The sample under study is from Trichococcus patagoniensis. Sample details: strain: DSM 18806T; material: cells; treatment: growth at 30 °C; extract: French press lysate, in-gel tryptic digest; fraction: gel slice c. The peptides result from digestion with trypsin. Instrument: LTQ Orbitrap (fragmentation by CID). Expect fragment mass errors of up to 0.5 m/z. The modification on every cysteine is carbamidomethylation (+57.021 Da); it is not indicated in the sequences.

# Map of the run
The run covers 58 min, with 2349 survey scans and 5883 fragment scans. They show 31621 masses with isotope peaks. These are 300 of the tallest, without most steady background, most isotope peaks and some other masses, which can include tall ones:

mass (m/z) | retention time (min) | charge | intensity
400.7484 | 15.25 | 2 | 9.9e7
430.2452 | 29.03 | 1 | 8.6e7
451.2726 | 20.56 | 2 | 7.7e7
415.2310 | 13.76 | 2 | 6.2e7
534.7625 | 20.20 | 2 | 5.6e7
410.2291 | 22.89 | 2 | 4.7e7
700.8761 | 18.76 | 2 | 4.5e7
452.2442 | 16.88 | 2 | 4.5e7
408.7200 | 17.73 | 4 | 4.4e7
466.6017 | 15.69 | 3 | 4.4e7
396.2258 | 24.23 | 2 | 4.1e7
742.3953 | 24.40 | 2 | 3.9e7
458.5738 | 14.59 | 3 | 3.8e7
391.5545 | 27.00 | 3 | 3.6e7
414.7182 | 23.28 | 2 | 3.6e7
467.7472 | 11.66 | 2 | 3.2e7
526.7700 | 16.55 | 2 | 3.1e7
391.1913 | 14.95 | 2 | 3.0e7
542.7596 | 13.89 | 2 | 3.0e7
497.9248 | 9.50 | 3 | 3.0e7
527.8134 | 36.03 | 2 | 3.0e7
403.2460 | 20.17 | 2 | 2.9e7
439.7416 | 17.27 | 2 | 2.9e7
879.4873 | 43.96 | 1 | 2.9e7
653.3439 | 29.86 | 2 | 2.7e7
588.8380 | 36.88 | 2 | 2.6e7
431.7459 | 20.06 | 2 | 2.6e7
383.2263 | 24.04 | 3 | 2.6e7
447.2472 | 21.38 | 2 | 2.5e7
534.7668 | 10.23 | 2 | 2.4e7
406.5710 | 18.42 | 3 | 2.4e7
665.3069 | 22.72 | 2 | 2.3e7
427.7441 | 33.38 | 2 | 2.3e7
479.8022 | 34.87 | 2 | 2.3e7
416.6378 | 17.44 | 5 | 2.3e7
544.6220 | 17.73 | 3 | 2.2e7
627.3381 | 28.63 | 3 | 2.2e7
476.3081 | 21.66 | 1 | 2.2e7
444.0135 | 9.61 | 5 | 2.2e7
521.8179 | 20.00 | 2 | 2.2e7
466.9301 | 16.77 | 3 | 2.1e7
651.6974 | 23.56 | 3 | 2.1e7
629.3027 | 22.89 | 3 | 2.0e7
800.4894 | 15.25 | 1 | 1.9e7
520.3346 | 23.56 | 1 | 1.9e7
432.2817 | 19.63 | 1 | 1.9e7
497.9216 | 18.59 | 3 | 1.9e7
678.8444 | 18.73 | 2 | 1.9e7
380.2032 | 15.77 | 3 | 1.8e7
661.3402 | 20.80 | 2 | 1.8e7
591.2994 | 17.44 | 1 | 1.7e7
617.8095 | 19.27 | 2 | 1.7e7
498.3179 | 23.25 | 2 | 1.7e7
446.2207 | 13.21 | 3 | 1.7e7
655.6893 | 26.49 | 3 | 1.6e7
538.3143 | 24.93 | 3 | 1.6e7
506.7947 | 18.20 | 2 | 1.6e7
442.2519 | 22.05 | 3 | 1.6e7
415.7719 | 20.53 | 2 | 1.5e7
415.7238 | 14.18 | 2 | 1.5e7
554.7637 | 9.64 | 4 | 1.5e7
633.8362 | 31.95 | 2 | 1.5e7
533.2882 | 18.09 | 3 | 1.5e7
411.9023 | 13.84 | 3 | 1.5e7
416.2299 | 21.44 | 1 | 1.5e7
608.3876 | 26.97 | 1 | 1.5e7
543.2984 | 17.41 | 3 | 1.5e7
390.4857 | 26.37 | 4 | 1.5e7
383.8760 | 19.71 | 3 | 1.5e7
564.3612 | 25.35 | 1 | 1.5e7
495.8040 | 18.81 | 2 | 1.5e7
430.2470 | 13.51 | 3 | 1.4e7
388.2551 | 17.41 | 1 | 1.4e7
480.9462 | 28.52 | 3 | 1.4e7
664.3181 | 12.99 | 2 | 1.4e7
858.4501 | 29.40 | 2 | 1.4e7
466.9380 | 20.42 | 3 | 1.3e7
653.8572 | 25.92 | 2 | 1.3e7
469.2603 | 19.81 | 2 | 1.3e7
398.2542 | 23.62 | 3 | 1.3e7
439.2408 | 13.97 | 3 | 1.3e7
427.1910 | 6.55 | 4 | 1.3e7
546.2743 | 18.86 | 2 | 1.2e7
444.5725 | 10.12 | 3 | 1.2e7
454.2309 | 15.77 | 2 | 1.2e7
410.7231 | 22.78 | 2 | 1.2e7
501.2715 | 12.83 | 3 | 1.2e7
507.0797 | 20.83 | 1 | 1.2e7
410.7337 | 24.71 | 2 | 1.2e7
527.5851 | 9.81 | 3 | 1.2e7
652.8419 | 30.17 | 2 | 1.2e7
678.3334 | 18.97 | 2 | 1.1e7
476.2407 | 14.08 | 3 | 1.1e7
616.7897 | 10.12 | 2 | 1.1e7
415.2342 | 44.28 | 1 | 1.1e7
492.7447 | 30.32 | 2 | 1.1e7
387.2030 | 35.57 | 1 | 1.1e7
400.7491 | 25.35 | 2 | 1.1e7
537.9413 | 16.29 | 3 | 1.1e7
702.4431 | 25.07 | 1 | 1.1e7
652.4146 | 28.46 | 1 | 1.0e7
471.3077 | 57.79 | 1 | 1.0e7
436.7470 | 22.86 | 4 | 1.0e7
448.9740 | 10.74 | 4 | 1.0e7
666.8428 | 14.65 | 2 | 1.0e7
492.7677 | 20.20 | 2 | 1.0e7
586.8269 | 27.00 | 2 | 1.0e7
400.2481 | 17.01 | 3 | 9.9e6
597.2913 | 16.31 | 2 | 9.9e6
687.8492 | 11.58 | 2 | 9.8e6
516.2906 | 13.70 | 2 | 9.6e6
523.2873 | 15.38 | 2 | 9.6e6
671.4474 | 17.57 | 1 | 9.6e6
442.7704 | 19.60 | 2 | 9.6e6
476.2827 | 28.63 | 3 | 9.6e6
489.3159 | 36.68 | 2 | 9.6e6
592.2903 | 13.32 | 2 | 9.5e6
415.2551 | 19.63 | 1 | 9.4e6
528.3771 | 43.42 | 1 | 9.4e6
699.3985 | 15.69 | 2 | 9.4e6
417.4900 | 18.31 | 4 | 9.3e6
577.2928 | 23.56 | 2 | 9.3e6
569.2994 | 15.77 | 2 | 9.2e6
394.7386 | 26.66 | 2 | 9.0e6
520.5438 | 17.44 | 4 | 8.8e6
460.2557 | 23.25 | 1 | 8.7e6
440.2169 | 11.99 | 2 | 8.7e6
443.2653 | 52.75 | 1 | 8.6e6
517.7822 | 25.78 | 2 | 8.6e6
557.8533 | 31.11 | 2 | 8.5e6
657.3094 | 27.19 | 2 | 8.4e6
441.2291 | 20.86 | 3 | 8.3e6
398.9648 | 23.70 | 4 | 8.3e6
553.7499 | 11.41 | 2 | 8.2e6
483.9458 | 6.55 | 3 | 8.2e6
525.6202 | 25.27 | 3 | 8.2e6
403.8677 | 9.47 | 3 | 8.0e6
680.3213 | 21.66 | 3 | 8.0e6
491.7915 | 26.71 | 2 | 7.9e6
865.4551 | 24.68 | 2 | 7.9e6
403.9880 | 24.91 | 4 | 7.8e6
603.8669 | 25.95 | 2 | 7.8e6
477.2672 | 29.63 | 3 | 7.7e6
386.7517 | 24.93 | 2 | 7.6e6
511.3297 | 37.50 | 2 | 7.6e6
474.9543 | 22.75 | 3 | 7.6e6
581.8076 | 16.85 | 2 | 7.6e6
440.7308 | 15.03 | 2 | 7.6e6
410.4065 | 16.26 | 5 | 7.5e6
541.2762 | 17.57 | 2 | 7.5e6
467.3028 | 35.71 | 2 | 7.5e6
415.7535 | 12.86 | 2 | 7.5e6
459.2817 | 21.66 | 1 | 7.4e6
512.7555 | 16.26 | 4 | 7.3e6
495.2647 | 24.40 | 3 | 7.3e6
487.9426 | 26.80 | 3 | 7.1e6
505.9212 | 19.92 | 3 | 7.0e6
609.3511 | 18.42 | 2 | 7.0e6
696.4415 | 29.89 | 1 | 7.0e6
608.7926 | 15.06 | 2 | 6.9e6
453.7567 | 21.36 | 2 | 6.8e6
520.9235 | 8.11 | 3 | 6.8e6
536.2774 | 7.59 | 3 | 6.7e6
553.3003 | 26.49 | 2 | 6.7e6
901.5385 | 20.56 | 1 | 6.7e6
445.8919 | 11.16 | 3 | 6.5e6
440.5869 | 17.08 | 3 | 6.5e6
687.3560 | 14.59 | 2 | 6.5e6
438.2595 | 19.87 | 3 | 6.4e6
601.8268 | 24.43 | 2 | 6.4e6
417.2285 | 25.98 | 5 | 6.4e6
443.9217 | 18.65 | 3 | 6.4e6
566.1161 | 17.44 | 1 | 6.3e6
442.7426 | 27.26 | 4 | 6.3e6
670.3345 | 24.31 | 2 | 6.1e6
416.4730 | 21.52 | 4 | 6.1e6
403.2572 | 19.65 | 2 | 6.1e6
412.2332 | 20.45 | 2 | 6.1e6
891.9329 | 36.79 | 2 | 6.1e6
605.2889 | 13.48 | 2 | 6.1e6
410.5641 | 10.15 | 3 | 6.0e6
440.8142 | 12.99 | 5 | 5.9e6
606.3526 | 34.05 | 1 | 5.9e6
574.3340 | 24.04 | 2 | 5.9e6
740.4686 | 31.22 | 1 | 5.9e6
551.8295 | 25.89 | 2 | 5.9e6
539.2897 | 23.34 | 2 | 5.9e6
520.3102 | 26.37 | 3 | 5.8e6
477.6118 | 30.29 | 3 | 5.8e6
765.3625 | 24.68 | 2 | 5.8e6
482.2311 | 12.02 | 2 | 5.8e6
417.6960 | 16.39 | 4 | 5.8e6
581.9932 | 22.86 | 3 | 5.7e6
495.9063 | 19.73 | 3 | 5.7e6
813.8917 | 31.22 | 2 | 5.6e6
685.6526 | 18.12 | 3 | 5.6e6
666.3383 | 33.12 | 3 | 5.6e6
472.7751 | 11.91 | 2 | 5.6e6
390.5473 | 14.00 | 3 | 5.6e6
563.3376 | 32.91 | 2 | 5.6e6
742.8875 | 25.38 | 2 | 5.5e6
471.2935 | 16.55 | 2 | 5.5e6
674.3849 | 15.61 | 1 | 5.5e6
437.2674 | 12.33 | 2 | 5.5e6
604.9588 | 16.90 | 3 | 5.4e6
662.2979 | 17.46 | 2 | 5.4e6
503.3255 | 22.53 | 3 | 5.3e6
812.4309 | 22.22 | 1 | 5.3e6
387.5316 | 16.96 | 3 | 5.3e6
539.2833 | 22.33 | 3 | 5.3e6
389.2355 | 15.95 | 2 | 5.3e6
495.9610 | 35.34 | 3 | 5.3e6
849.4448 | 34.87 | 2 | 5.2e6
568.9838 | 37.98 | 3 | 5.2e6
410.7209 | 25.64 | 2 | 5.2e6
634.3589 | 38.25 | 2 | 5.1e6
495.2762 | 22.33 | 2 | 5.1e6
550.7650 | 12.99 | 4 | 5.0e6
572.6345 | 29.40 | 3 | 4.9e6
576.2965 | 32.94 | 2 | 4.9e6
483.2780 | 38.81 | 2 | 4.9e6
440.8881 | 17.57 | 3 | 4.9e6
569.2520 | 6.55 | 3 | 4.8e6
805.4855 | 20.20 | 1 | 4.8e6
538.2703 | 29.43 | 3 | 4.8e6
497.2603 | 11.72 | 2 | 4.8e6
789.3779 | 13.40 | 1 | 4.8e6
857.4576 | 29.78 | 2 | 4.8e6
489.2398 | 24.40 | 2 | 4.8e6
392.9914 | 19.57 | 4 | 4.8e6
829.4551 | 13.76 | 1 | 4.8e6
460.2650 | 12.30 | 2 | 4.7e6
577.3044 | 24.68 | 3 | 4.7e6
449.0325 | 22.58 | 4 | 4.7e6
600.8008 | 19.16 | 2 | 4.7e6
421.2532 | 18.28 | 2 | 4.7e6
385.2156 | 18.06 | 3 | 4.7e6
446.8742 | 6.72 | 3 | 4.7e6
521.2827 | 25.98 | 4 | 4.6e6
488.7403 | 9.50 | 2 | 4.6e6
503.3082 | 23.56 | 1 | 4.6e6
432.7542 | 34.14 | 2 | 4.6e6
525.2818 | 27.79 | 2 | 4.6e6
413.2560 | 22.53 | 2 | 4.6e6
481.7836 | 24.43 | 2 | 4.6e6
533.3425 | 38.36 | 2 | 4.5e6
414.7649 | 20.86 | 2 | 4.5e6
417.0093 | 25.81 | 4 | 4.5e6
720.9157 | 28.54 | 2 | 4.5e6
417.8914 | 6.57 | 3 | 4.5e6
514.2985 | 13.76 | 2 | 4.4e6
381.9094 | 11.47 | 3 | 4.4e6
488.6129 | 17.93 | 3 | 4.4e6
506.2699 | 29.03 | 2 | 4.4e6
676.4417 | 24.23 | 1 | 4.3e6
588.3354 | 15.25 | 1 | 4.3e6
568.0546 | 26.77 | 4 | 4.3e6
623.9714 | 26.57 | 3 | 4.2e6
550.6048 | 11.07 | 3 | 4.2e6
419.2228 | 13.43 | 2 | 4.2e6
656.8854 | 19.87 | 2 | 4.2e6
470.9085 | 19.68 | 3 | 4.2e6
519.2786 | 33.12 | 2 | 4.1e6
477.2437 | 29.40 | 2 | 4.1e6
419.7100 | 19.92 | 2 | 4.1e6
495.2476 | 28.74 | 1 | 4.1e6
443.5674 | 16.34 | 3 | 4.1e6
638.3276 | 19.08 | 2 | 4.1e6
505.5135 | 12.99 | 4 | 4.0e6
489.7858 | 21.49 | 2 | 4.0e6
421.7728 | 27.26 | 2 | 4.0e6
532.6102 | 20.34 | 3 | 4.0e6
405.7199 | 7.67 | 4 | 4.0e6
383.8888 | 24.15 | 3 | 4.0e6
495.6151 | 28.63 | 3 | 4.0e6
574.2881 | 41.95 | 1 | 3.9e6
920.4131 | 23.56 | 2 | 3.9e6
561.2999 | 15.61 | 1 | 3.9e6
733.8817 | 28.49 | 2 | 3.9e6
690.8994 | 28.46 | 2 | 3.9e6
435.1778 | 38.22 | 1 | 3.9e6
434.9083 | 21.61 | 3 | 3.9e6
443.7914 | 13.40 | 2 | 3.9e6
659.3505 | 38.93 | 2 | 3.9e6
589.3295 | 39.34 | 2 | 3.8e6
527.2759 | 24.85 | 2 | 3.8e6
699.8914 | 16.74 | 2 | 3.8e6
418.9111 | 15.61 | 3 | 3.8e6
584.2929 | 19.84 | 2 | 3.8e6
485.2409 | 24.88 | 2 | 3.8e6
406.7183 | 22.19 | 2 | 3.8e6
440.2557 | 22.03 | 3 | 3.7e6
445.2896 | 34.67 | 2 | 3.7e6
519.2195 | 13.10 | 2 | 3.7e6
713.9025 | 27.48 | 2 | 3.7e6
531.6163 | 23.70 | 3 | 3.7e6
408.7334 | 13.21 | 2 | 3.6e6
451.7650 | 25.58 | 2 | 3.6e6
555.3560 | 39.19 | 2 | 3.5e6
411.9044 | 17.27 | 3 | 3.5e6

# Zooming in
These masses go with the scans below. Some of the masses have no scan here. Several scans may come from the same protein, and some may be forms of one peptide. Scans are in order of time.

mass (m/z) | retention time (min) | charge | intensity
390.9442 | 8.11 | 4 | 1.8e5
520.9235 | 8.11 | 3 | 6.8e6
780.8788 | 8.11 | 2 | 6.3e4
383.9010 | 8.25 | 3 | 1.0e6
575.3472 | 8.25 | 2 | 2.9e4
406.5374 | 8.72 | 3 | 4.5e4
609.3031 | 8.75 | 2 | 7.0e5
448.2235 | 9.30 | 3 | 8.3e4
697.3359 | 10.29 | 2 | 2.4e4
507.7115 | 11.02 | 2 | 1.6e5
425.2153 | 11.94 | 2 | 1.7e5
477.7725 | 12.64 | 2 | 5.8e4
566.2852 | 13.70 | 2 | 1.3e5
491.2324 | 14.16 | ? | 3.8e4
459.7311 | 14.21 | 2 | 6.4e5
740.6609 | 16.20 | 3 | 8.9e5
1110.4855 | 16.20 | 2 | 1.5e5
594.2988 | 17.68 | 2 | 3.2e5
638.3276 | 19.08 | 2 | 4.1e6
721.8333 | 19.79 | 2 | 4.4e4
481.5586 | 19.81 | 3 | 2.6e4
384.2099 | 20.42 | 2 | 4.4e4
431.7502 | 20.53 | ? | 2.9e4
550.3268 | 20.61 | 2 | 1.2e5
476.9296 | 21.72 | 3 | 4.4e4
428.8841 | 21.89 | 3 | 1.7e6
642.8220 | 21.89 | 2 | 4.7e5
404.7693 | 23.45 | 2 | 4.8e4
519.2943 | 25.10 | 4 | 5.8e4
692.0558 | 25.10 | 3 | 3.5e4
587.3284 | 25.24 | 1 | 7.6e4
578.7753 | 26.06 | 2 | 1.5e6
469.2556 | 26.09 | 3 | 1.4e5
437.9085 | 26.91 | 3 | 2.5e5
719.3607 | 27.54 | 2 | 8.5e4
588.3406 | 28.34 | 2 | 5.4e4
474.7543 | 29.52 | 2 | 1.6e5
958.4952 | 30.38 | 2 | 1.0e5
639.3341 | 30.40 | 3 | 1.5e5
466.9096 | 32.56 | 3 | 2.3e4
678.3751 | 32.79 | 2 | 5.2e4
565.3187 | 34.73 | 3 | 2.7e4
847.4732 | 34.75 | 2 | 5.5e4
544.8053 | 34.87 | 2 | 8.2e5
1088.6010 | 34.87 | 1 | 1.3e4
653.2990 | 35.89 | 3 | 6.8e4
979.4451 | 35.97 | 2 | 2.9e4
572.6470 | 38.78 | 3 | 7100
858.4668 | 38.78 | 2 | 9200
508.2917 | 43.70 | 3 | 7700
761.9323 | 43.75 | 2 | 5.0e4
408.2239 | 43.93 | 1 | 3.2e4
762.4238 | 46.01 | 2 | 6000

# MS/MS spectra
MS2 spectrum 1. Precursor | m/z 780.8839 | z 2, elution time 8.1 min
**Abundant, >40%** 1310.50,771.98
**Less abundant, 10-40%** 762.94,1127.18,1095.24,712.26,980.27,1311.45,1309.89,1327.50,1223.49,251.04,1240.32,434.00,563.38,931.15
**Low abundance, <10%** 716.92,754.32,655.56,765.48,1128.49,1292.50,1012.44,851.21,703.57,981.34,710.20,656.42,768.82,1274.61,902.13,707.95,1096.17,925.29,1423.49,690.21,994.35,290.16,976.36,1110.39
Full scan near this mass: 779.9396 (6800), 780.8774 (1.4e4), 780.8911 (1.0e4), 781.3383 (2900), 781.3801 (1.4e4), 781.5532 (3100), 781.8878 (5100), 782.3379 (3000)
Proposed sequence: HISKDENTSDLSSK
Certainty: secure, 99%
Protein: Beta-ketoacyl-[acyl-carrier-protein] synthase III (fabH, A0A2T5IKG6)
Matched peaks:
- y12, 1310.50
- parent-H2O 2+, 771.98
- b10, 1127.18
- y10, 1095.24
- y13 2+, 712.26
- y9, 980.27
- y12 isotope, 1311.45
- b12, 1327.50
- y11, 1223.49
- b2, 251.04
- b11, 1240.32
- y4, 434.00
- y12-H2O, 1292.50
- b9, 1012.44
- y8, 851.21
- y9 isotope, 981.34
- b6, 710.20
- y10 isotope, 1096.17
- b8, 925.29
- y13, 1423.49
- b9-H2O, 994.35
- b10-NH3, 1110.39

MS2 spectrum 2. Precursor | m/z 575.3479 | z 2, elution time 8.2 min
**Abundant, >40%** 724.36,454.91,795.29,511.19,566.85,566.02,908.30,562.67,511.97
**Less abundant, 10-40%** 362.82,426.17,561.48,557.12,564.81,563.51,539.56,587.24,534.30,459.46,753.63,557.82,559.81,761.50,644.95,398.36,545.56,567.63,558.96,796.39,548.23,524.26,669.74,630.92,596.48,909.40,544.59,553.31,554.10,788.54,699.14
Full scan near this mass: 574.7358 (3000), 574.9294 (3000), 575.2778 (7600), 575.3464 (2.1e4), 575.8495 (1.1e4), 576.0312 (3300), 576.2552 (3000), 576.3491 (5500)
Proposed sequence: KILAHQANVR
Certainty: secure, 99%
Protein: Beta-ketoacyl-[acyl-carrier-protein] synthase III (fabH, A0A2T5IKG6)
Matched peaks:
- y6, 724.36
- y8 2+, 454.91
- y7, 795.29
- y9 2+, 511.19
- parent-H2O 2+, 566.02
- y8, 908.30
- y6 2+, 362.82
- b4, 426.17
- y5, 587.24
- y7 2+ or a4, 398.36
- y7 isotope, 796.39
- y8 isotope, 909.40

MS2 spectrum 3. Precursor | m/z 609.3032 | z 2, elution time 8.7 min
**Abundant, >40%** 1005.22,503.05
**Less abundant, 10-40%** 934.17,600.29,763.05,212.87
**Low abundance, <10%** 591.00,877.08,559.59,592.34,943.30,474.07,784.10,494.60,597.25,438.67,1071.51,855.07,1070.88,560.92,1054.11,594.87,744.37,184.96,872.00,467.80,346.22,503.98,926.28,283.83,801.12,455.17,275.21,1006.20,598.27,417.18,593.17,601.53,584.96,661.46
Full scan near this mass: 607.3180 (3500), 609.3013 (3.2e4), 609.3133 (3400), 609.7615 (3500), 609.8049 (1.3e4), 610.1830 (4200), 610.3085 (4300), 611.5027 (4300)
Proposed sequence: VIAGNCEGAAQK
Certainty: secure, 99%
Protein: tRNA threonylcarbamoyladenosine biosynthesis protein TsaB (C8U37_12917, A0A2T5I990)
Matched peaks:
- y10, 1005.22
- y10 2+, 503.05
- y9, 934.17
- parent-H2O 2+, 600.29
- y7, 763.05
- b2, 212.87
- y8, 877.08
- y11 2+, 559.59
- b10, 943.30
- y5, 474.07
- b8-NH3, 784.10
- b6-H2O, 597.25
- b9-NH3, 855.07
- b11-NH3, 1054.11
- a2, 184.96
- b9, 872.00
- b10-NH3, 926.28
- b3, 283.83
- b8, 801.12
- b5, 455.17
- y10 isotope, 1006.20
- b6-H2O isotope, 598.27
- y4, 417.18
- y6-H2O, 584.96

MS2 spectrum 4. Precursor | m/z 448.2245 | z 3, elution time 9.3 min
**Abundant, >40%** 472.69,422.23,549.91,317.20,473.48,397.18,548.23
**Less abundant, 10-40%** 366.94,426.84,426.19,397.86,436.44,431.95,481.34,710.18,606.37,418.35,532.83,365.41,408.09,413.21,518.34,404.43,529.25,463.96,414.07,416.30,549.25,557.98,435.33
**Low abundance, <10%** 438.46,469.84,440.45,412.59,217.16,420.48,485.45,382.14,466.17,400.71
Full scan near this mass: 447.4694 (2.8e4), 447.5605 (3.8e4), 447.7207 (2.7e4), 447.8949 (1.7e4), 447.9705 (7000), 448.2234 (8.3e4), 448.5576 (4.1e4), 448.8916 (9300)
Proposed sequence: MIHVNDSKNER
Certainty: secure, 99%
Protein: Probable endonuclease 4 (nfo, A0A2T5IKC3)
Matched peaks:
- y9 2+, 549.91
- y5 2+, 317.20
- y9 3+, 366.94
- y7 2+, 431.95
- b4 or y8 2+, 481.34
- y10 2+, 606.37
- y3, 418.35
- a2, 217.16
- b3, 382.14

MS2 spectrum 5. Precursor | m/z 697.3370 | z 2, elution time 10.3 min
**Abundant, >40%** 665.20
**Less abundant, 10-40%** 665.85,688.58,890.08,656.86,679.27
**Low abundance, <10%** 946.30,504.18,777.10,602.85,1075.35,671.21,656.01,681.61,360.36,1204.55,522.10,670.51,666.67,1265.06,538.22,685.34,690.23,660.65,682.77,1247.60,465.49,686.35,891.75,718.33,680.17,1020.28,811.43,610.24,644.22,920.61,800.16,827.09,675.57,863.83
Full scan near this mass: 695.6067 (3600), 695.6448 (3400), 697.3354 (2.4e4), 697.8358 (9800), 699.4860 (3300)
Proposed sequence: (+42.01)-M(+15.99)EETNNIKQTK
Certainty: secure, 99%
Protein: Putative membrane-anchored protein (C8U37_1138, A0A2T5III2)
Matched peaks:
- b7, 890.08
- y8, 946.30
- y4, 504.18
- b6, 777.10
- y10 2+, 602.85
- y9, 1075.35
- y10, 1204.55
- y9 2+, 538.22

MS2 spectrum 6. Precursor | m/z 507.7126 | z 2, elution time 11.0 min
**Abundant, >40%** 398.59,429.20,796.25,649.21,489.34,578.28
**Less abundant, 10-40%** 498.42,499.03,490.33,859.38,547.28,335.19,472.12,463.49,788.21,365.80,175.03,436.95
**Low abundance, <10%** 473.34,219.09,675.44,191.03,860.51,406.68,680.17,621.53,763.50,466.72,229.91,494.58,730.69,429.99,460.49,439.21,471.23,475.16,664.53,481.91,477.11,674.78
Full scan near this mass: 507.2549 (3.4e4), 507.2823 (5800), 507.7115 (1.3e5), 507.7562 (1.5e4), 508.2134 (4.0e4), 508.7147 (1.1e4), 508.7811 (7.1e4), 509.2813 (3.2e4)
Proposed sequence: AFM(+15.99)ADQCR
Certainty: secure, 99%
Protein: Histidinol phosphate aminotransferase (C8U37_12040, A0A2T5ID98)
Matched peaks:
- y6 2+, 398.59
- y6, 796.25
- y5, 649.21
- y4, 578.28
- parent-H2O 2+, 498.42
- y2, 335.19
- y7 2+, 472.12
- y1, 175.03
- b4, 436.95
- b2, 219.09
- a2, 191.03
- b6, 680.17

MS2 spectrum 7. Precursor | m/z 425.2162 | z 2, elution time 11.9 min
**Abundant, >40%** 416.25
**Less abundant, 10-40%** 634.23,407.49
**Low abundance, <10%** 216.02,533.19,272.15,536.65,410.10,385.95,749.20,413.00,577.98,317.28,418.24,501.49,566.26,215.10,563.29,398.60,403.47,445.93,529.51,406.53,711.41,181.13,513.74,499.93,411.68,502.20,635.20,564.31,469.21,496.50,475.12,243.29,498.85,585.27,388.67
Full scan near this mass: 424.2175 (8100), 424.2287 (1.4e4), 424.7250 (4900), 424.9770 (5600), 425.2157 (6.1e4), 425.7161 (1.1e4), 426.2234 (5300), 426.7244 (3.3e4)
Proposed sequence: SQTFNPR
Certainty: probable, 90%
Protein: Probable endonuclease 4 (nfo, A0A2T5IKC3)
Matched peaks:
- parent-H2O 2+, 416.25
- y5, 634.23
- b2, 216.02
- y4, 533.19
- y2, 272.15
- y3, 385.95
- b5, 577.98
- y5 isotope, 635.20

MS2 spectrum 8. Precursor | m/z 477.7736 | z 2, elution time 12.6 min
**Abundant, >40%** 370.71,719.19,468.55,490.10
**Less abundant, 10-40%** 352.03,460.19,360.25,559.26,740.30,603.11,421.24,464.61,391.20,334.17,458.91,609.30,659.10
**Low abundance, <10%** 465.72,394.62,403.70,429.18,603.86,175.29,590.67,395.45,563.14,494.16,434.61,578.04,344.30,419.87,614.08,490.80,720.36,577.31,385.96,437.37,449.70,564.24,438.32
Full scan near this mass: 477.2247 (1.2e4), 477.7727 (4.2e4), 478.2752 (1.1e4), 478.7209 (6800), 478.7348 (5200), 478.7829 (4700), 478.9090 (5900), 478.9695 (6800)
Proposed sequence: ITHLVTDR
Certainty: secure, 99%
Protein: DeoR family transcriptional regulator (C8U37_11530, A0A2T5IGK1)
Matched peaks:
- y6 2+, 370.71
- parent-H2O 2+, 468.55
- y4, 490.10
- b3, 352.03
- y6, 740.30
- y5, 603.11
- y7 2+, 421.24
- y3, 391.20
- b3-H2O, 334.17

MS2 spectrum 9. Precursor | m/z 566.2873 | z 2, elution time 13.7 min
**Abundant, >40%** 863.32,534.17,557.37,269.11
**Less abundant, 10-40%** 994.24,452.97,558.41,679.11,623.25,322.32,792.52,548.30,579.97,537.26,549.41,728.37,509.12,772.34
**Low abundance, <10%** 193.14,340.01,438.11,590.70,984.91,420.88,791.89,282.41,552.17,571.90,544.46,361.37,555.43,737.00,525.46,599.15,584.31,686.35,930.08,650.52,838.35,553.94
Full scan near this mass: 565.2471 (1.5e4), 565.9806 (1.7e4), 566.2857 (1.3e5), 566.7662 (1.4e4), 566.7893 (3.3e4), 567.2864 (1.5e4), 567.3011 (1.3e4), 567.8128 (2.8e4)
Proposed sequence: HMALVANTM(+15.99)K
Certainty: secure, 99%
Protein: Beta-ketoacyl-[acyl-carrier-protein] synthase III (fabH, A0A2T5IKG6)
Matched peaks:
- y8, 863.32
- b5-H2O, 534.17
- parent-H2O 2+, 557.37
- b2, 269.11
- y9, 994.24
- b4, 452.97
- y6, 679.11
- b6, 623.25
- y7, 792.52
- y5, 579.97
- y4, 509.12
- b3, 340.01
- b5, 552.17
- b8, 838.35

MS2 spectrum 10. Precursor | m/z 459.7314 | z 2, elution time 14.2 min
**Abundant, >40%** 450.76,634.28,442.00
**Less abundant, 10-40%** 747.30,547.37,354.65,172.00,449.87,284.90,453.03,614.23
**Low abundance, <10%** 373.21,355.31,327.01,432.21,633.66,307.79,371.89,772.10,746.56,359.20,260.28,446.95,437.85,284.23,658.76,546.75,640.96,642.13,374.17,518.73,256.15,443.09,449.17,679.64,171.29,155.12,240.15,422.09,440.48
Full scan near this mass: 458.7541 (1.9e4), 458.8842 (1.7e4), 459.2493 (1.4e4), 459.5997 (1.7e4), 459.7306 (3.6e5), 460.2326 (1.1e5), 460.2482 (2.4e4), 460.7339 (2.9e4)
Proposed sequence: GNLSDGDLK
Certainty: secure, 99%
Protein: Beta-ketoacyl-[acyl-carrier-protein] synthase III (fabH, A0A2T5IKG6)
Matched peaks:
- parent-H2O 2+, 450.76
- y6, 634.28
- y7, 747.30
- y5, 547.37
- b2, 172.00
- b3, 284.90
- y4, 432.21
- b8, 772.10
- y2, 260.28
- b2-NH3, 155.12

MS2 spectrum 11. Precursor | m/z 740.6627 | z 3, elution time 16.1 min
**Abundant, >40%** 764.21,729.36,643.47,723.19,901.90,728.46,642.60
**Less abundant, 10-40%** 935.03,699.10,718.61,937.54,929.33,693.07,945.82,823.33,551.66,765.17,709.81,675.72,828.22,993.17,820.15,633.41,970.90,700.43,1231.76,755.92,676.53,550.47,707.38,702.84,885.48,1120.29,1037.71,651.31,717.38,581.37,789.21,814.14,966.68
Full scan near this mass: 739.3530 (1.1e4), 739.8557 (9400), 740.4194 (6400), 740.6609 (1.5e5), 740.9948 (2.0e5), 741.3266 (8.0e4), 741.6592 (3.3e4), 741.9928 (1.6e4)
Proposed sequence: SFESNQNQGQYNNQYSSPK
Certainty: secure, 99%
Protein: Single-stranded DNA-binding protein (C8U37_11359, A0A2T5IIM9)
Matched peaks:
- y13 2+, 764.21
- y11 2+, 643.47
- b15 2+, 901.90
- b11 2+, 642.60
- b12 2+, 699.10
- y8, 937.54
- y16 2+, 929.33
- b6, 693.07
- b16 2+, 945.82
- y7, 823.33
- b10-H2O 2+, 551.66
- y14 2+, 828.22
- b14 2+ or y14-NH3 2+, 820.15
- b11-H2O 2+, 633.41
- y12 2+, 707.38
- y15 2+, 885.48
- b10, 1120.29
- b18 2+, 1037.71
- y5, 581.37
- b7-H2O, 789.21

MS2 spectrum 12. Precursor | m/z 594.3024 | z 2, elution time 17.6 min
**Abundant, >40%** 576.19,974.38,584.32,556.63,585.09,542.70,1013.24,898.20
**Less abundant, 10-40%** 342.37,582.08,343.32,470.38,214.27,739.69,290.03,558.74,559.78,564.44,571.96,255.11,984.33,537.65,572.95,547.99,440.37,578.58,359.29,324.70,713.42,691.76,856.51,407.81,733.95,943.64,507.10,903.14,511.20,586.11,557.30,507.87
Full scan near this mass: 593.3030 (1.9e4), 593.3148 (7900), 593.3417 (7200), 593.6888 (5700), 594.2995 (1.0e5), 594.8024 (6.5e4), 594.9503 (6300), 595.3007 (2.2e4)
Proposed sequence: NVAKEEGGIDVG
Certainty: secure, 99%
Protein: Energy-coupling factor transporter ATP-binding protein EcfA2 (C8U37_1142, A0A2T5IHF2)
Matched peaks:
- y10, 974.38
- b11 2+, 556.63
- b10, 1013.24
- b9, 898.20
- b2, 214.27
- y3, 290.03
- y9, 903.14

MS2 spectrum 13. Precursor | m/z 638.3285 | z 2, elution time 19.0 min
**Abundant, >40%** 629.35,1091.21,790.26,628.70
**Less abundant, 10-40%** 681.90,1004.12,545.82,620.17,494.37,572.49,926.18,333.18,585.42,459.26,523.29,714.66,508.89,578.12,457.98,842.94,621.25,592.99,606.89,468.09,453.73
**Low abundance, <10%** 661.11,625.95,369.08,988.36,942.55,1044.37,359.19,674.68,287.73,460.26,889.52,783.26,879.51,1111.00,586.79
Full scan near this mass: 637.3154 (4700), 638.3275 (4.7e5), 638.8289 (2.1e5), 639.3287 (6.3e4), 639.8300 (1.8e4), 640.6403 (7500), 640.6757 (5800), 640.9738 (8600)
Proposed sequence: LASDVENDVSVK
Certainty: secure, 99%
Protein: Cell division protein FtsX (C8U37_106156, A0A2T5IMH6)
Matched peaks:
- parent-H2O 2+, 629.35
- y10, 1091.21
- y7, 790.26
- y9, 1004.12
- b9-NH3, 926.18
- y3, 333.18
- a5, 457.98
- b5-H2O, 468.09
- y6, 661.11
- b4-H2O, 369.08
- y8, 889.52

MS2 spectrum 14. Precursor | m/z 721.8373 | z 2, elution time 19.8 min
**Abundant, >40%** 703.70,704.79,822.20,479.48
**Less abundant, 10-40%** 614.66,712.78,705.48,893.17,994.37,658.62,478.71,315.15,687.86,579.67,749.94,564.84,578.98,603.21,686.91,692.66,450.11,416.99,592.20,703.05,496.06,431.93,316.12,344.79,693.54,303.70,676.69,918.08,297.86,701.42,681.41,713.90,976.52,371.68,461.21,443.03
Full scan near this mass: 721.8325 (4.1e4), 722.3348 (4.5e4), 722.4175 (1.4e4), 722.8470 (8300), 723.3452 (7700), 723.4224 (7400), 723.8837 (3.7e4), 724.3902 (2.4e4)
Proposed sequence: ITFSTAENEM(+15.99)QR
Certainty: secure, 99%
Protein: Cytidylate kinase (cmk, A0A2T5ILL2)
Matched peaks:
- y6, 822.20
- y10 2+, 614.66
- parent-H2O 2+, 712.78
- y7, 893.17
- y8, 994.37
- y4, 578.98
- b6-H2O, 603.21
- y3, 450.11

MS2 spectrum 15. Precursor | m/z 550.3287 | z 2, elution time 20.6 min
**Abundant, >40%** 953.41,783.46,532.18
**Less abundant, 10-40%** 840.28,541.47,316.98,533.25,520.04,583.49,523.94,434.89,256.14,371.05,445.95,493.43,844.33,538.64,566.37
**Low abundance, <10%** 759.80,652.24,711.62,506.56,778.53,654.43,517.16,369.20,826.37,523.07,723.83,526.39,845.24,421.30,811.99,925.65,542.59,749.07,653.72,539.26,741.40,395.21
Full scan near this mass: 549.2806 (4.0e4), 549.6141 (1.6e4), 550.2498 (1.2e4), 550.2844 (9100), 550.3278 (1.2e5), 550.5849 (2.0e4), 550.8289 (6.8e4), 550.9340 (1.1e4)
Proposed sequence: VRDIVAEGLK
Certainty: secure, 99%
Protein: Oligopeptide transport system ATP-binding protein (C8U37_10838, A0A2T5IKX5)
Matched peaks:
- b9, 953.41
- b7, 783.46
- b8, 840.28
- parent-H2O 2+, 541.47
- y3, 316.98
- b2, 256.14
- b3, 371.05
- y4, 445.95
- y8, 844.33
- b6, 654.43
- y5, 517.16
- y8-H2O, 826.37
- y8 isotope, 845.24

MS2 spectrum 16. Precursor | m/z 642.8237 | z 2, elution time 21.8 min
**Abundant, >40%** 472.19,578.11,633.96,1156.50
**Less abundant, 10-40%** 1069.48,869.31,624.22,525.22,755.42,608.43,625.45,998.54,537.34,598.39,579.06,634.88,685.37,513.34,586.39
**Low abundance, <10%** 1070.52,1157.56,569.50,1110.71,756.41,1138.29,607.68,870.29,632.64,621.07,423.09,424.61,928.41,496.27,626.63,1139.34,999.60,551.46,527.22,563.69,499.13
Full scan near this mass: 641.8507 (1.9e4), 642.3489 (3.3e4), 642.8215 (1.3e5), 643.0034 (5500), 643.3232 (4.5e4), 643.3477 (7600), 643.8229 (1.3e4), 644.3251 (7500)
Proposed sequence: KSAENFANFTR
Certainty: secure, 99%
Protein: Single-stranded DNA-binding protein (C8U37_11359, A0A2T5IIM9)
Matched peaks:
- parent-H2O 2+, 633.96
- y10, 1156.50
- y9, 1069.48
- y7, 869.31
- y6, 755.42
- y5, 608.43
- y8, 998.54
- y4, 537.34
- b5-NH3, 513.34
- y9 isotope, 1070.52
- y10 isotope, 1157.56
- b10, 1110.71
- y6 isotope, 756.41
- y7 isotope, 870.29
- y8 isotope, 999.60

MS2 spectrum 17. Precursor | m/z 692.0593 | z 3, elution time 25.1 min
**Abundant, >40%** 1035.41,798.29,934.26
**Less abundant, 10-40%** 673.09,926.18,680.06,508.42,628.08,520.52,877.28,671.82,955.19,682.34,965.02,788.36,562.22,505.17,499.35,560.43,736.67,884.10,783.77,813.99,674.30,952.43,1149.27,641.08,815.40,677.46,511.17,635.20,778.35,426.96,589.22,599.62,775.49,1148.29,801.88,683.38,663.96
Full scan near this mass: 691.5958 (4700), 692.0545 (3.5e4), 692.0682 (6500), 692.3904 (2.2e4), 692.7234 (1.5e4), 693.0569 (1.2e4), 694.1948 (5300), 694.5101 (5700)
Proposed sequence: RVNEEGLKITGVTTSIQTK
Certainty: secure, 99%
Protein: Ribose-5-phosphate isomerase A (rpiA, A0A2T5IMT2)
Matched peaks:
- y10, 1035.41
- b7, 798.29
- y9, 934.26
- b8, 926.18
- b5, 628.08
- b9 2+, 520.52
- y8, 877.28
- y15 2+, 788.36
- b9-H2O 2+, 511.17
- y7, 778.35
- b11 2+, 599.62
- y11, 1148.29

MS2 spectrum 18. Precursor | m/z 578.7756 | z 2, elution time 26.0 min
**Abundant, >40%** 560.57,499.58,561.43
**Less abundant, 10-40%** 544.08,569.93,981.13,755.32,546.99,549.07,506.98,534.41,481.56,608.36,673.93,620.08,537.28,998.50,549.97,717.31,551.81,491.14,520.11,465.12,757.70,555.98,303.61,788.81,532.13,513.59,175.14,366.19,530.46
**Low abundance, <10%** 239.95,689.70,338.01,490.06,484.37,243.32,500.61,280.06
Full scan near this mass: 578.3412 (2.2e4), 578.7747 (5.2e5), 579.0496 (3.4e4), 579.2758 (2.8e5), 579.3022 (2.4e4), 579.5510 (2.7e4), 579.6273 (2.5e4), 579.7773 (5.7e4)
Relative to scan 16, the neutral mass is about 128.10 Da lighter. Recurring here: scan 16's y4, y5, y6 and y8.
Proposed sequence: SAENFANFTR
Certainty: secure, 99%
Protein: Single-stranded DNA-binding protein (C8U37_11359, A0A2T5IIM9)
Matched peaks:
- y8 2+, 499.58
- parent-H2O 2+, 569.93
- y6, 755.32
- b5, 549.07
- y5, 608.36
- b6, 620.08
- y4, 537.28
- y8, 998.50
- b7-NH3, 717.31
- b5-NH3, 532.13
- y1, 175.14

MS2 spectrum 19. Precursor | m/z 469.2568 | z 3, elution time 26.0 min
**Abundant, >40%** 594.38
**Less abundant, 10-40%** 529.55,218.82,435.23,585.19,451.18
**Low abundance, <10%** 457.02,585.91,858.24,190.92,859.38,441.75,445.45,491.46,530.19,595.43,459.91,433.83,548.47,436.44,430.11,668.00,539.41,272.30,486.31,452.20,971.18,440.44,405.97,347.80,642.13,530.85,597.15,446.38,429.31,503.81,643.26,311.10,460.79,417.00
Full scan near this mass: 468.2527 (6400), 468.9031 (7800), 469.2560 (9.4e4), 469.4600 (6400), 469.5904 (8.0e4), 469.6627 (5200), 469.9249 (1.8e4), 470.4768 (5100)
Proposed sequence: AFEAKPDVLYPR
Certainty: secure, 99%
Protein: PRiA4b ORF-3-like protein (C8U37_12817, A0A2T5I9I7)
Matched peaks:
- y10 2+, 594.38
- y9 2+, 529.55
- y3, 435.23
- y10-H2O 2+, 585.19
- b8, 858.24
- y4, 548.47
- y11 2+, 668.00
- y2, 272.30
- b9 2+, 486.31

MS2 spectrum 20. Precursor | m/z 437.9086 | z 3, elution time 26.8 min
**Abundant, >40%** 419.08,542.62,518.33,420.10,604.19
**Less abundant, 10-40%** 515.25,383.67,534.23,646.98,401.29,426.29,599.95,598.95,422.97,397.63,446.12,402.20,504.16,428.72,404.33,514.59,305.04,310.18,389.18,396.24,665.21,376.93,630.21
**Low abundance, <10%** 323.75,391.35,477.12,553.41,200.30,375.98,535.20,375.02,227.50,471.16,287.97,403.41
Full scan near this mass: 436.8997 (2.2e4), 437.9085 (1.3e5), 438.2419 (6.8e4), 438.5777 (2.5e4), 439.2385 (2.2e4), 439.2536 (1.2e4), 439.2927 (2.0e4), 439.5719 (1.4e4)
Proposed sequence: NLKQYFNVGTK
Certainty: secure, 99%
Protein: Oligopeptide transport system ATP-binding protein (C8U37_10838, A0A2T5IKX5)
Matched peaks:
- y9 2+, 542.62
- y5, 518.33
- b6 2+, 397.63
- b8 2+, 504.16
- y4, 404.33
- y3, 305.04
- y6, 665.21
- y3-NH3, 287.97

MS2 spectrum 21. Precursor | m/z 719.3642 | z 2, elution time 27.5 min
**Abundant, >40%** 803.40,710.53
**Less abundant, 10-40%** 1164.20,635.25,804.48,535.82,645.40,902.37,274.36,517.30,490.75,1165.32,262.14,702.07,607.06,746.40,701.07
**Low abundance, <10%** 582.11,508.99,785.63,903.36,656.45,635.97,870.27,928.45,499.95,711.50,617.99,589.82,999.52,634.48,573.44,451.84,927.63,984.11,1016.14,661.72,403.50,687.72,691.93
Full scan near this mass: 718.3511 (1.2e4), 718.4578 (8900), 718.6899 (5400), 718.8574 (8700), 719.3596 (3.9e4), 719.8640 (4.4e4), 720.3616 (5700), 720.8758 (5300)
Proposed sequence: (-17.03)-QYFNVGTKNEVR
Certainty: secure, 99%
Protein: Oligopeptide transport system ATP-binding protein (C8U37_10838, A0A2T5IKX5)
Matched peaks:
- y7, 803.40
- parent-H2O 2+, 710.53
- b5, 635.25
- y7 isotope, 804.48
- y5, 645.40
- y8, 902.37
- y2, 274.36
- y4, 517.30
- a5, 607.06
- y6, 746.40
- y9 2+, 508.99
- y9-NH3, 999.52
- y10-H2O 2+, 573.44
- y8 2+, 451.84

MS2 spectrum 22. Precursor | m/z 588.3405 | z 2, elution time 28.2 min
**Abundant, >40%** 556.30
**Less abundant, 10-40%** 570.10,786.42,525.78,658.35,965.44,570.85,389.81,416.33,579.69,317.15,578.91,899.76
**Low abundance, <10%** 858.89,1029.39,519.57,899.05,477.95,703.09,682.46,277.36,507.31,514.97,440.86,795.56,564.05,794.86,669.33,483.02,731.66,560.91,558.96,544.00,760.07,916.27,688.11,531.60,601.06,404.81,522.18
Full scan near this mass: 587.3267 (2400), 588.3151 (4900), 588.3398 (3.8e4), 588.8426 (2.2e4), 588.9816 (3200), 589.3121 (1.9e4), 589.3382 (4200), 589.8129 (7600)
Proposed sequence: M(+15.99)ELKELVGLK
Certainty: secure, 99%
Protein: Ribose-5-phosphate isomerase A (rpiA, A0A2T5IMT2)
Matched peaks:
- y7, 786.42
- y6, 658.35
- y4, 416.33
- y3, 317.15
- y8, 899.76
- b9, 1029.39
- y9 2+, 514.97
- b8, 916.27

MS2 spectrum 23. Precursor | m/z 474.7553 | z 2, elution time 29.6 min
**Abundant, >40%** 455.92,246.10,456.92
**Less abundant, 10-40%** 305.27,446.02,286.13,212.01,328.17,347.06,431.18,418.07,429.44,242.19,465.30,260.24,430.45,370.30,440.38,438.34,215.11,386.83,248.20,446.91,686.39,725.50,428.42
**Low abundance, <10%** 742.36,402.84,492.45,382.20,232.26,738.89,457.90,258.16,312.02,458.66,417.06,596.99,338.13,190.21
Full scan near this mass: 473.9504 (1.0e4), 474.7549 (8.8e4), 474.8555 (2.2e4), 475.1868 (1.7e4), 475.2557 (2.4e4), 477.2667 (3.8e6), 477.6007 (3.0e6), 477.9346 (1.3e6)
Proposed sequence: no reliable match

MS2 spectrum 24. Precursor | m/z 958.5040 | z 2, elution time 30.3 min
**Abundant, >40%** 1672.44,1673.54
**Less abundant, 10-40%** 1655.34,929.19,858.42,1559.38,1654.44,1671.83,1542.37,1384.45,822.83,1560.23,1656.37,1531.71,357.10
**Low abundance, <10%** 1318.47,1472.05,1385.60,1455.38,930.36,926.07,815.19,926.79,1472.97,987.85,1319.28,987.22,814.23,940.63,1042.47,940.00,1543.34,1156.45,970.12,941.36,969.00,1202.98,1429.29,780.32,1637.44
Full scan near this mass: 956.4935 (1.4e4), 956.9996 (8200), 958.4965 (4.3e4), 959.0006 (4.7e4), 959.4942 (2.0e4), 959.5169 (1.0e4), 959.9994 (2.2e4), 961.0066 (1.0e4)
Proposed sequence: TVALM(+15.99)NNNIDTDQIIPK
Certainty: probable, 90%
Protein: 3-isopropylmalate dehydratase small subunit (leuD, A0A2T5IAV1)
Matched peaks:
- b15, 1672.44
- b15 isotope, 1673.54
- y8, 929.19
- y15 2+, 858.42
- b14, 1559.38
- b15-H2O, 1654.44
- y12, 1384.45
- y14 2+, 822.83
- b14 isotope, 1560.23
- y13, 1531.71
- y3, 357.10
- b12, 1318.47
- y12 isotope, 1385.60
- y8 isotope, 930.36
- b12 isotope, 1319.28
- b9, 987.22
- y7, 814.23
- y9, 1042.47
- y10, 1156.45

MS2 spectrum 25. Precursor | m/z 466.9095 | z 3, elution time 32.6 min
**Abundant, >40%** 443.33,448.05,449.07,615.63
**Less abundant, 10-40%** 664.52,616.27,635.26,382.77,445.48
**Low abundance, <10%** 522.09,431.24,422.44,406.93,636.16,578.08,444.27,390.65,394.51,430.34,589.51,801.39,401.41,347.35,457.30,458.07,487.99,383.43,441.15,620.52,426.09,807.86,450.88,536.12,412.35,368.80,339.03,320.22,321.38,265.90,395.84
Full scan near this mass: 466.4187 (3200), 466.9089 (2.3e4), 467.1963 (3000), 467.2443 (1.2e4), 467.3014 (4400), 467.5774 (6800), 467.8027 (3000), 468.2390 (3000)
Proposed sequence: APYRFELDM(+15.99)LK
Certainty: secure, 99%
Protein: Probable endonuclease 4 (nfo, A0A2T5IKC3)
Matched peaks:
- y10 3+, 443.33
- y9 2+, 615.63
- y10 2+, 664.52
- y5 or b5, 635.26
- y6 2+ or b6 2+, 382.77
- y4, 522.09

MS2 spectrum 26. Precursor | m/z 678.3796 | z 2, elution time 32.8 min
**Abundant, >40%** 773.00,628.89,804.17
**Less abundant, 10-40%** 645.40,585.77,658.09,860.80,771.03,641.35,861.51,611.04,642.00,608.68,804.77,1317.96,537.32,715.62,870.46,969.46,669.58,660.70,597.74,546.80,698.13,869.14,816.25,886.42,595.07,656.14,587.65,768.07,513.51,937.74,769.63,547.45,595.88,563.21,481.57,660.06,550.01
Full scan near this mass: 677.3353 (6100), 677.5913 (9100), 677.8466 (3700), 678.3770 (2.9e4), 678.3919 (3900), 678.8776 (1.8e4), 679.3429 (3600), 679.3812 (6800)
Proposed sequence: DIGTVVLPDAEVK
Certainty: probable, 90%
Protein: Cytidylate kinase (cmk, A0A2T5ILL2)
Matched peaks:
- y6, 658.09
- y7, 771.03
- y8, 870.46
- y9, 969.46
- b7, 698.13

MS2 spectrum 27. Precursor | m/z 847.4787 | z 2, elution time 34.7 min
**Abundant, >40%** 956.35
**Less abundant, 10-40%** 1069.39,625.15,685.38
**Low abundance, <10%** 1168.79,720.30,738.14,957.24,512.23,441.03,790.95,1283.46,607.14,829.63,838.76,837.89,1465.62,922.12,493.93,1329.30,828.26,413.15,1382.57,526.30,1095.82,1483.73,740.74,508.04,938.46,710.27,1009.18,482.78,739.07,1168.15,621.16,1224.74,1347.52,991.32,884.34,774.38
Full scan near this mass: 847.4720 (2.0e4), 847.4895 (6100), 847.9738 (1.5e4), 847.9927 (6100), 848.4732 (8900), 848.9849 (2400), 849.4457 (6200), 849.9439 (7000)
Proposed sequence: IPTVDVLPSSPSGPLSK
Certainty: secure, 99%
Protein: PTS system glucitol/sorbitol-specific IIC component (C8U37_11151, A0A2T5IJG2)
Matched peaks:
- y10, 956.35
- y11, 1069.39
- b6, 625.15
- y7, 685.38
- y12, 1168.79
- b7-H2O, 720.30
- b7, 738.14
- y10 isotope, 957.24
- y16 2+, 790.95
- y13, 1283.46
- b6-H2O, 607.14
- y15-H2O, 1465.62
- y14, 1382.57
- y15, 1483.73
- b5-H2O, 508.04
- y10-H2O, 938.46
- a7, 710.27
- b7 isotope, 739.07
- b14, 1347.52
- b10-H2O, 991.32

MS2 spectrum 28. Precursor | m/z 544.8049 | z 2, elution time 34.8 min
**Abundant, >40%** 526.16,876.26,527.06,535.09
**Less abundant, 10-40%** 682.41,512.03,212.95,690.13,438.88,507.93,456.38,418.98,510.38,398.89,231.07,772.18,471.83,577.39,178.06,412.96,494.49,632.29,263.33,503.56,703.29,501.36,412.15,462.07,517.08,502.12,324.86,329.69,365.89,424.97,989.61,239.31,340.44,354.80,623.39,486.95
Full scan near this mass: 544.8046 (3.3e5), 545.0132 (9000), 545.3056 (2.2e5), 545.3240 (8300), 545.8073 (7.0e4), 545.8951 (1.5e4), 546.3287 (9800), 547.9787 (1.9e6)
Proposed sequence: VIWIVDESK
Certainty: secure, 98%
Protein: Ribose-5-phosphate isomerase A (rpiA, A0A2T5IMT2)
Matched peaks:
- y7, 876.26
- b4, 512.03
- b2, 212.95
- y6, 690.13
- y7 2+, 438.88
- b3, 398.89

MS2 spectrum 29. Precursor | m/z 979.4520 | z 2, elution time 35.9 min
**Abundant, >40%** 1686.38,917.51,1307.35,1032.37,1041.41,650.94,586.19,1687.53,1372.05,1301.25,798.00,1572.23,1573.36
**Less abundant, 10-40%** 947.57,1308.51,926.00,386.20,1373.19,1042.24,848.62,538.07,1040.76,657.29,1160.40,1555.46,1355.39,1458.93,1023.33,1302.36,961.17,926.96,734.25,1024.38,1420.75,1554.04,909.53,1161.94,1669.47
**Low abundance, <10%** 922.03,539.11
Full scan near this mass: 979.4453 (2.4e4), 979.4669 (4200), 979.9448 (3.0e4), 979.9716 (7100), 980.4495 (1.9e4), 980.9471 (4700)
Proposed sequence: DM(+15.99)QM(+15.99)IFQDPYASLNPR
Certainty: secure, 99%
Protein: Oligopeptide transport system ATP-binding protein (C8U37_10838, A0A2T5IKX5)
Matched peaks:
- b14, 1686.38
- y8, 917.51
- y11, 1307.35
- y9, 1032.37
- b8, 1041.41
- b5, 650.94
- y5, 586.19
- b14 isotope, 1687.53
- b10, 1301.25
- b6, 798.00
- y11 isotope, 1308.51
- b7, 926.00
- y3, 386.20
- b8 isotope, 1042.24
- y14 2+, 848.62
- b4, 538.07
- y6, 657.29
- y10, 1160.40
- b13-NH3, 1555.46
- b11-NH3, 1355.39
- b8-H2O, 1023.33
- b10 isotope, 1302.36
- b7 isotope, 926.96
- b8-H2O isotope, 1024.38
- y12, 1420.75
- b14-NH3, 1669.47
- y15 2+, 922.03
- b4 isotope, 539.11

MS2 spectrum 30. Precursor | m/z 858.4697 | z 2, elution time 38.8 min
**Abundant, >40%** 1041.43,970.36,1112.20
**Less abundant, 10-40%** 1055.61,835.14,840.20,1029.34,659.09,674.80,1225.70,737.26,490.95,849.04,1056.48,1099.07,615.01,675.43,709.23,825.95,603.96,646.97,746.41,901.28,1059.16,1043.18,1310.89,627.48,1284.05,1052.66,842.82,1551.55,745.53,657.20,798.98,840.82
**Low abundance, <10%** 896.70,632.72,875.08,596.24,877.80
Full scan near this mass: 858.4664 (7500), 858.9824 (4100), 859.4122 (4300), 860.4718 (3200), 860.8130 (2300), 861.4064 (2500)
Proposed sequence: VYIDLAADPAAQEVLK
Certainty: probable, 90%
Protein: Cell division protein FtsX (C8U37_106156, A0A2T5IMH6)
Matched peaks:
- y10, 1041.43
- y9, 970.36
- y11, 1112.20
- b10, 1029.34
- y12, 1225.70
- b4, 490.95
- b6, 675.43
- b7, 746.41
- b15-H2O, 1551.55
- b6-H2O, 657.20

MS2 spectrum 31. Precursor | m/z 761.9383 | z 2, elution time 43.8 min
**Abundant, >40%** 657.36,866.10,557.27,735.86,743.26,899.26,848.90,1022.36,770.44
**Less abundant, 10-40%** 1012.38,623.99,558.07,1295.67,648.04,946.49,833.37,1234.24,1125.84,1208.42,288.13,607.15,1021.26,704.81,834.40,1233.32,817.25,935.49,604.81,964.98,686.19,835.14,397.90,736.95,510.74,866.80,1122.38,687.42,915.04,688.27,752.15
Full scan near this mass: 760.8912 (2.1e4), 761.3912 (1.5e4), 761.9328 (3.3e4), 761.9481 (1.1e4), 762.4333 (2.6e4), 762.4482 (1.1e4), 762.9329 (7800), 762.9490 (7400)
Proposed sequence: NGLLLIELPQEQR
Certainty: secure, 99%
Protein: 3-isopropylmalate dehydratase small subunit (leuD, A0A2T5IAV1)
Matched peaks:
- y5, 657.36
- y7, 899.26
- y6, 770.44
- y8, 1012.38
- b9-NH3, 946.49
- b6-NH3, 607.15
- y12 2+, 704.81
- a9, 935.49
- b4, 397.90

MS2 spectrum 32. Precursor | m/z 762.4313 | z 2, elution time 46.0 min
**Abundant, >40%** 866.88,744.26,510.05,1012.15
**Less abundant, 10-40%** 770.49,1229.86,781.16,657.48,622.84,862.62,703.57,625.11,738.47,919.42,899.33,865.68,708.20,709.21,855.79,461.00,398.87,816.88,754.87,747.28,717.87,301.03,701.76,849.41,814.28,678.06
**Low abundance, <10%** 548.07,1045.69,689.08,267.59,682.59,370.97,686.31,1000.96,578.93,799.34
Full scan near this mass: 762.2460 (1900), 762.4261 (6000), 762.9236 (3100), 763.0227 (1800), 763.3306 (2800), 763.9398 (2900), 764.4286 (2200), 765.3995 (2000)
Compared with scan 31, this peptide measures about 0.99 Da heavier. Recurring here: scan 31's y5, y6, y7 and y8.
Proposed sequence: N(+0.98)GLLLIELPQEQR
Certainty: favoured, 70%
Not ruled out: another sequence or form (outside chance, 30%)
Protein: 3-isopropylmalate dehydratase small subunit (leuD, A0A2T5IAV1), if the peptide is right
Matched peaks:
- y8, 1012.15
- y6, 770.49
- y5, 657.48
- b6, 625.11
- y7, 899.33
- b4, 398.87
- b8-H2O, 849.41
- a4, 370.97

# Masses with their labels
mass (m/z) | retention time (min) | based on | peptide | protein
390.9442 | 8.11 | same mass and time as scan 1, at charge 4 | HISKDENTSDLSSK | fabH
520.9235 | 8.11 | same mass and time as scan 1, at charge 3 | HISKDENTSDLSSK | fabH
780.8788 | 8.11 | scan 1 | HISKDENTSDLSSK | fabH
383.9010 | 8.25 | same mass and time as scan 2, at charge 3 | KILAHQANVR | fabH
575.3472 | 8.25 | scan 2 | KILAHQANVR | fabH
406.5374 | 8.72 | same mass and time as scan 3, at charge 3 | VIAGNCEGAAQK | tRNA threonylcarbamoyladenosine biosynthesis protein TsaB (A0A2T5I990)
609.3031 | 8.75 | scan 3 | VIAGNCEGAAQK | tRNA threonylcarbamoyladenosine biosynthesis protein TsaB (A0A2T5I990)
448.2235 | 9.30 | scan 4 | MIHVNDSKNER | nfo
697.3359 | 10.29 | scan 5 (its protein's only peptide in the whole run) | (+42.01)-M(+15.99)EETNNIKQTK | Putative membrane-anchored protein (A0A2T5III2) (rests on one peptide)
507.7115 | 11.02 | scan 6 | AFM(+15.99)ADQCR | Histidinol phosphate aminotransferase (A0A2T5ID98)
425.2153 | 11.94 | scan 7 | SQTFNPR | nfo
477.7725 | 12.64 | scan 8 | ITHLVTDR | DeoR family transcriptional regulator (A0A2T5IGK1)
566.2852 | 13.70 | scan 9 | HMALVANTM(+15.99)K | fabH
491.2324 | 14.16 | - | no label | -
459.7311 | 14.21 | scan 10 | GNLSDGDLK | fabH
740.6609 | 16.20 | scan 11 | SFESNQNQGQYNNQYSSPK | Single-stranded DNA-binding protein (A0A2T5IIM9)
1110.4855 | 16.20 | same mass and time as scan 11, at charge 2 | SFESNQNQGQYNNQYSSPK | Single-stranded DNA-binding protein (A0A2T5IIM9)
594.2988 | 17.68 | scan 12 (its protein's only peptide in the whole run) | NVAKEEGGIDVG | Energy-coupling factor transporter ATP-binding protein EcfA2 (A0A2T5IHF2) (rests on one peptide)
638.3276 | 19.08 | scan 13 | LASDVENDVSVK | Cell division protein FtsX (A0A2T5IMH6)
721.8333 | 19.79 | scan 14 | ITFSTAENEM(+15.99)QR | cmk
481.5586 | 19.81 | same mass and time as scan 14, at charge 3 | ITFSTAENEM(+15.99)QR | cmk
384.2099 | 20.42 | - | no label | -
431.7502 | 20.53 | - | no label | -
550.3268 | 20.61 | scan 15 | VRDIVAEGLK | Oligopeptide transport system ATP-binding protein (A0A2T5IKX5)
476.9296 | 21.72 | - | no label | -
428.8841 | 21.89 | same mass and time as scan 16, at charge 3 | KSAENFANFTR | Single-stranded DNA-binding protein (A0A2T5IIM9)
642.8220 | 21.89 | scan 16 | KSAENFANFTR | Single-stranded DNA-binding protein (A0A2T5IIM9)
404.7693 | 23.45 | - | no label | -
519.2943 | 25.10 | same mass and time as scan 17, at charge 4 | RVNEEGLKITGVTTSIQTK | rpiA
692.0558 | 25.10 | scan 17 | RVNEEGLKITGVTTSIQTK | rpiA
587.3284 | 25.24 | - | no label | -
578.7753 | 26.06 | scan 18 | SAENFANFTR | Single-stranded DNA-binding protein (A0A2T5IIM9)
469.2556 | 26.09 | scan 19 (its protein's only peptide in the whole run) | AFEAKPDVLYPR | PRiA4b ORF-3-like protein (A0A2T5I9I7) (rests on one peptide)
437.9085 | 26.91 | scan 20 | NLKQYFNVGTK | Oligopeptide transport system ATP-binding protein (A0A2T5IKX5)
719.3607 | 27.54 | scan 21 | (-17.03)-QYFNVGTKNEVR | Oligopeptide transport system ATP-binding protein (A0A2T5IKX5)
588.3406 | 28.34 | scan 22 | M(+15.99)ELKELVGLK | rpiA
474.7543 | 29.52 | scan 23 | no label | -
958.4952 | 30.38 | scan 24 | TVALM(+15.99)NNNIDTDQIIPK | leuD
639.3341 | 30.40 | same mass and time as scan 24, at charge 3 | TVALM(+15.99)NNNIDTDQIIPK | leuD
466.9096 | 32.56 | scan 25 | APYRFELDM(+15.99)LK | nfo
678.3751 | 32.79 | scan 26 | DIGTVVLPDAEVK | cmk
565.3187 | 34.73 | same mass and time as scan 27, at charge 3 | IPTVDVLPSSPSGPLSK | PTS system glucitol/sorbitol-specific IIC component (A0A2T5IJG2)
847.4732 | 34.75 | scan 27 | IPTVDVLPSSPSGPLSK | PTS system glucitol/sorbitol-specific IIC component (A0A2T5IJG2)
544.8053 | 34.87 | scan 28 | VIWIVDESK | rpiA
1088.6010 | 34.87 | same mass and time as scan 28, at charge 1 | VIWIVDESK | rpiA
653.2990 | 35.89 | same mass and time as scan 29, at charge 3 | DM(+15.99)QM(+15.99)IFQDPYASLNPR | Oligopeptide transport system ATP-binding protein (A0A2T5IKX5)
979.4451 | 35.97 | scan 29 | DM(+15.99)QM(+15.99)IFQDPYASLNPR | Oligopeptide transport system ATP-binding protein (A0A2T5IKX5)
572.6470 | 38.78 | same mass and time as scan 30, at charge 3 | VYIDLAADPAAQEVLK | Cell division protein FtsX (A0A2T5IMH6)
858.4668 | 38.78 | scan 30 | VYIDLAADPAAQEVLK | Cell division protein FtsX (A0A2T5IMH6)
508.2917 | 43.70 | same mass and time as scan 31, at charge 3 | NGLLLIELPQEQR | leuD
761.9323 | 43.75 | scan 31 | NGLLLIELPQEQR | leuD
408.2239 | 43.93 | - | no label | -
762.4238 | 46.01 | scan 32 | N(+0.98)GLLLIELPQEQR (uncertain) | leuD, if the peptide is right

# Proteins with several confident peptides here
- Scans 1, 2, 9 and 10: 4 peptides of Beta-ketoacyl-[acyl-carrier-protein] synthase III (fabH, A0A2T5IKG6). These scans cover residues 45-58, 187-196 and 238-256 of its 327 residues.
- Scans 4, 7 and 25: 3 peptides of Probable endonuclease 4 (nfo, A0A2T5IKC3). These scans cover residues 203-213 and 263-280 of its 288 residues.
- Scans 11, 16 and 18: 3 peptides of Single-stranded DNA-binding protein (C8U37_11359, A0A2T5IIM9). These scans cover residues 56-66 and 135-153 of its 183 residues.
- Scans 13 and 30: 2 peptides of Cell division protein FtsX (C8U37_106156, A0A2T5IMH6). These scans cover residues 51-78 of its 295 residues.
- Scans 14 and 26: 2 peptides of Cytidylate kinase (cmk, A0A2T5ILL2). These scans cover residues 67-78 and 131-143 of its 230 residues.
- Scans 15, 20, 21 and 29: 4 peptides of Oligopeptide transport system ATP-binding protein (C8U37_10838, A0A2T5IKX5). These scans cover residues 15-29, 94-109 and 112-121 of its 314 residues.
- Scans 17, 22 and 28: 3 peptides of Ribose-5-phosphate isomerase A (rpiA, A0A2T5IMT2). These scans cover residues 1-10, 39-57 and 113-121 of its 225 residues.
- Scans 24 and 31: 2 peptides of 3-isopropylmalate dehydratase small subunit (leuD, A0A2T5IAV1). These scans cover residues 11-27 and 114-126 of its 195 residues. Scan 32 may belong here too.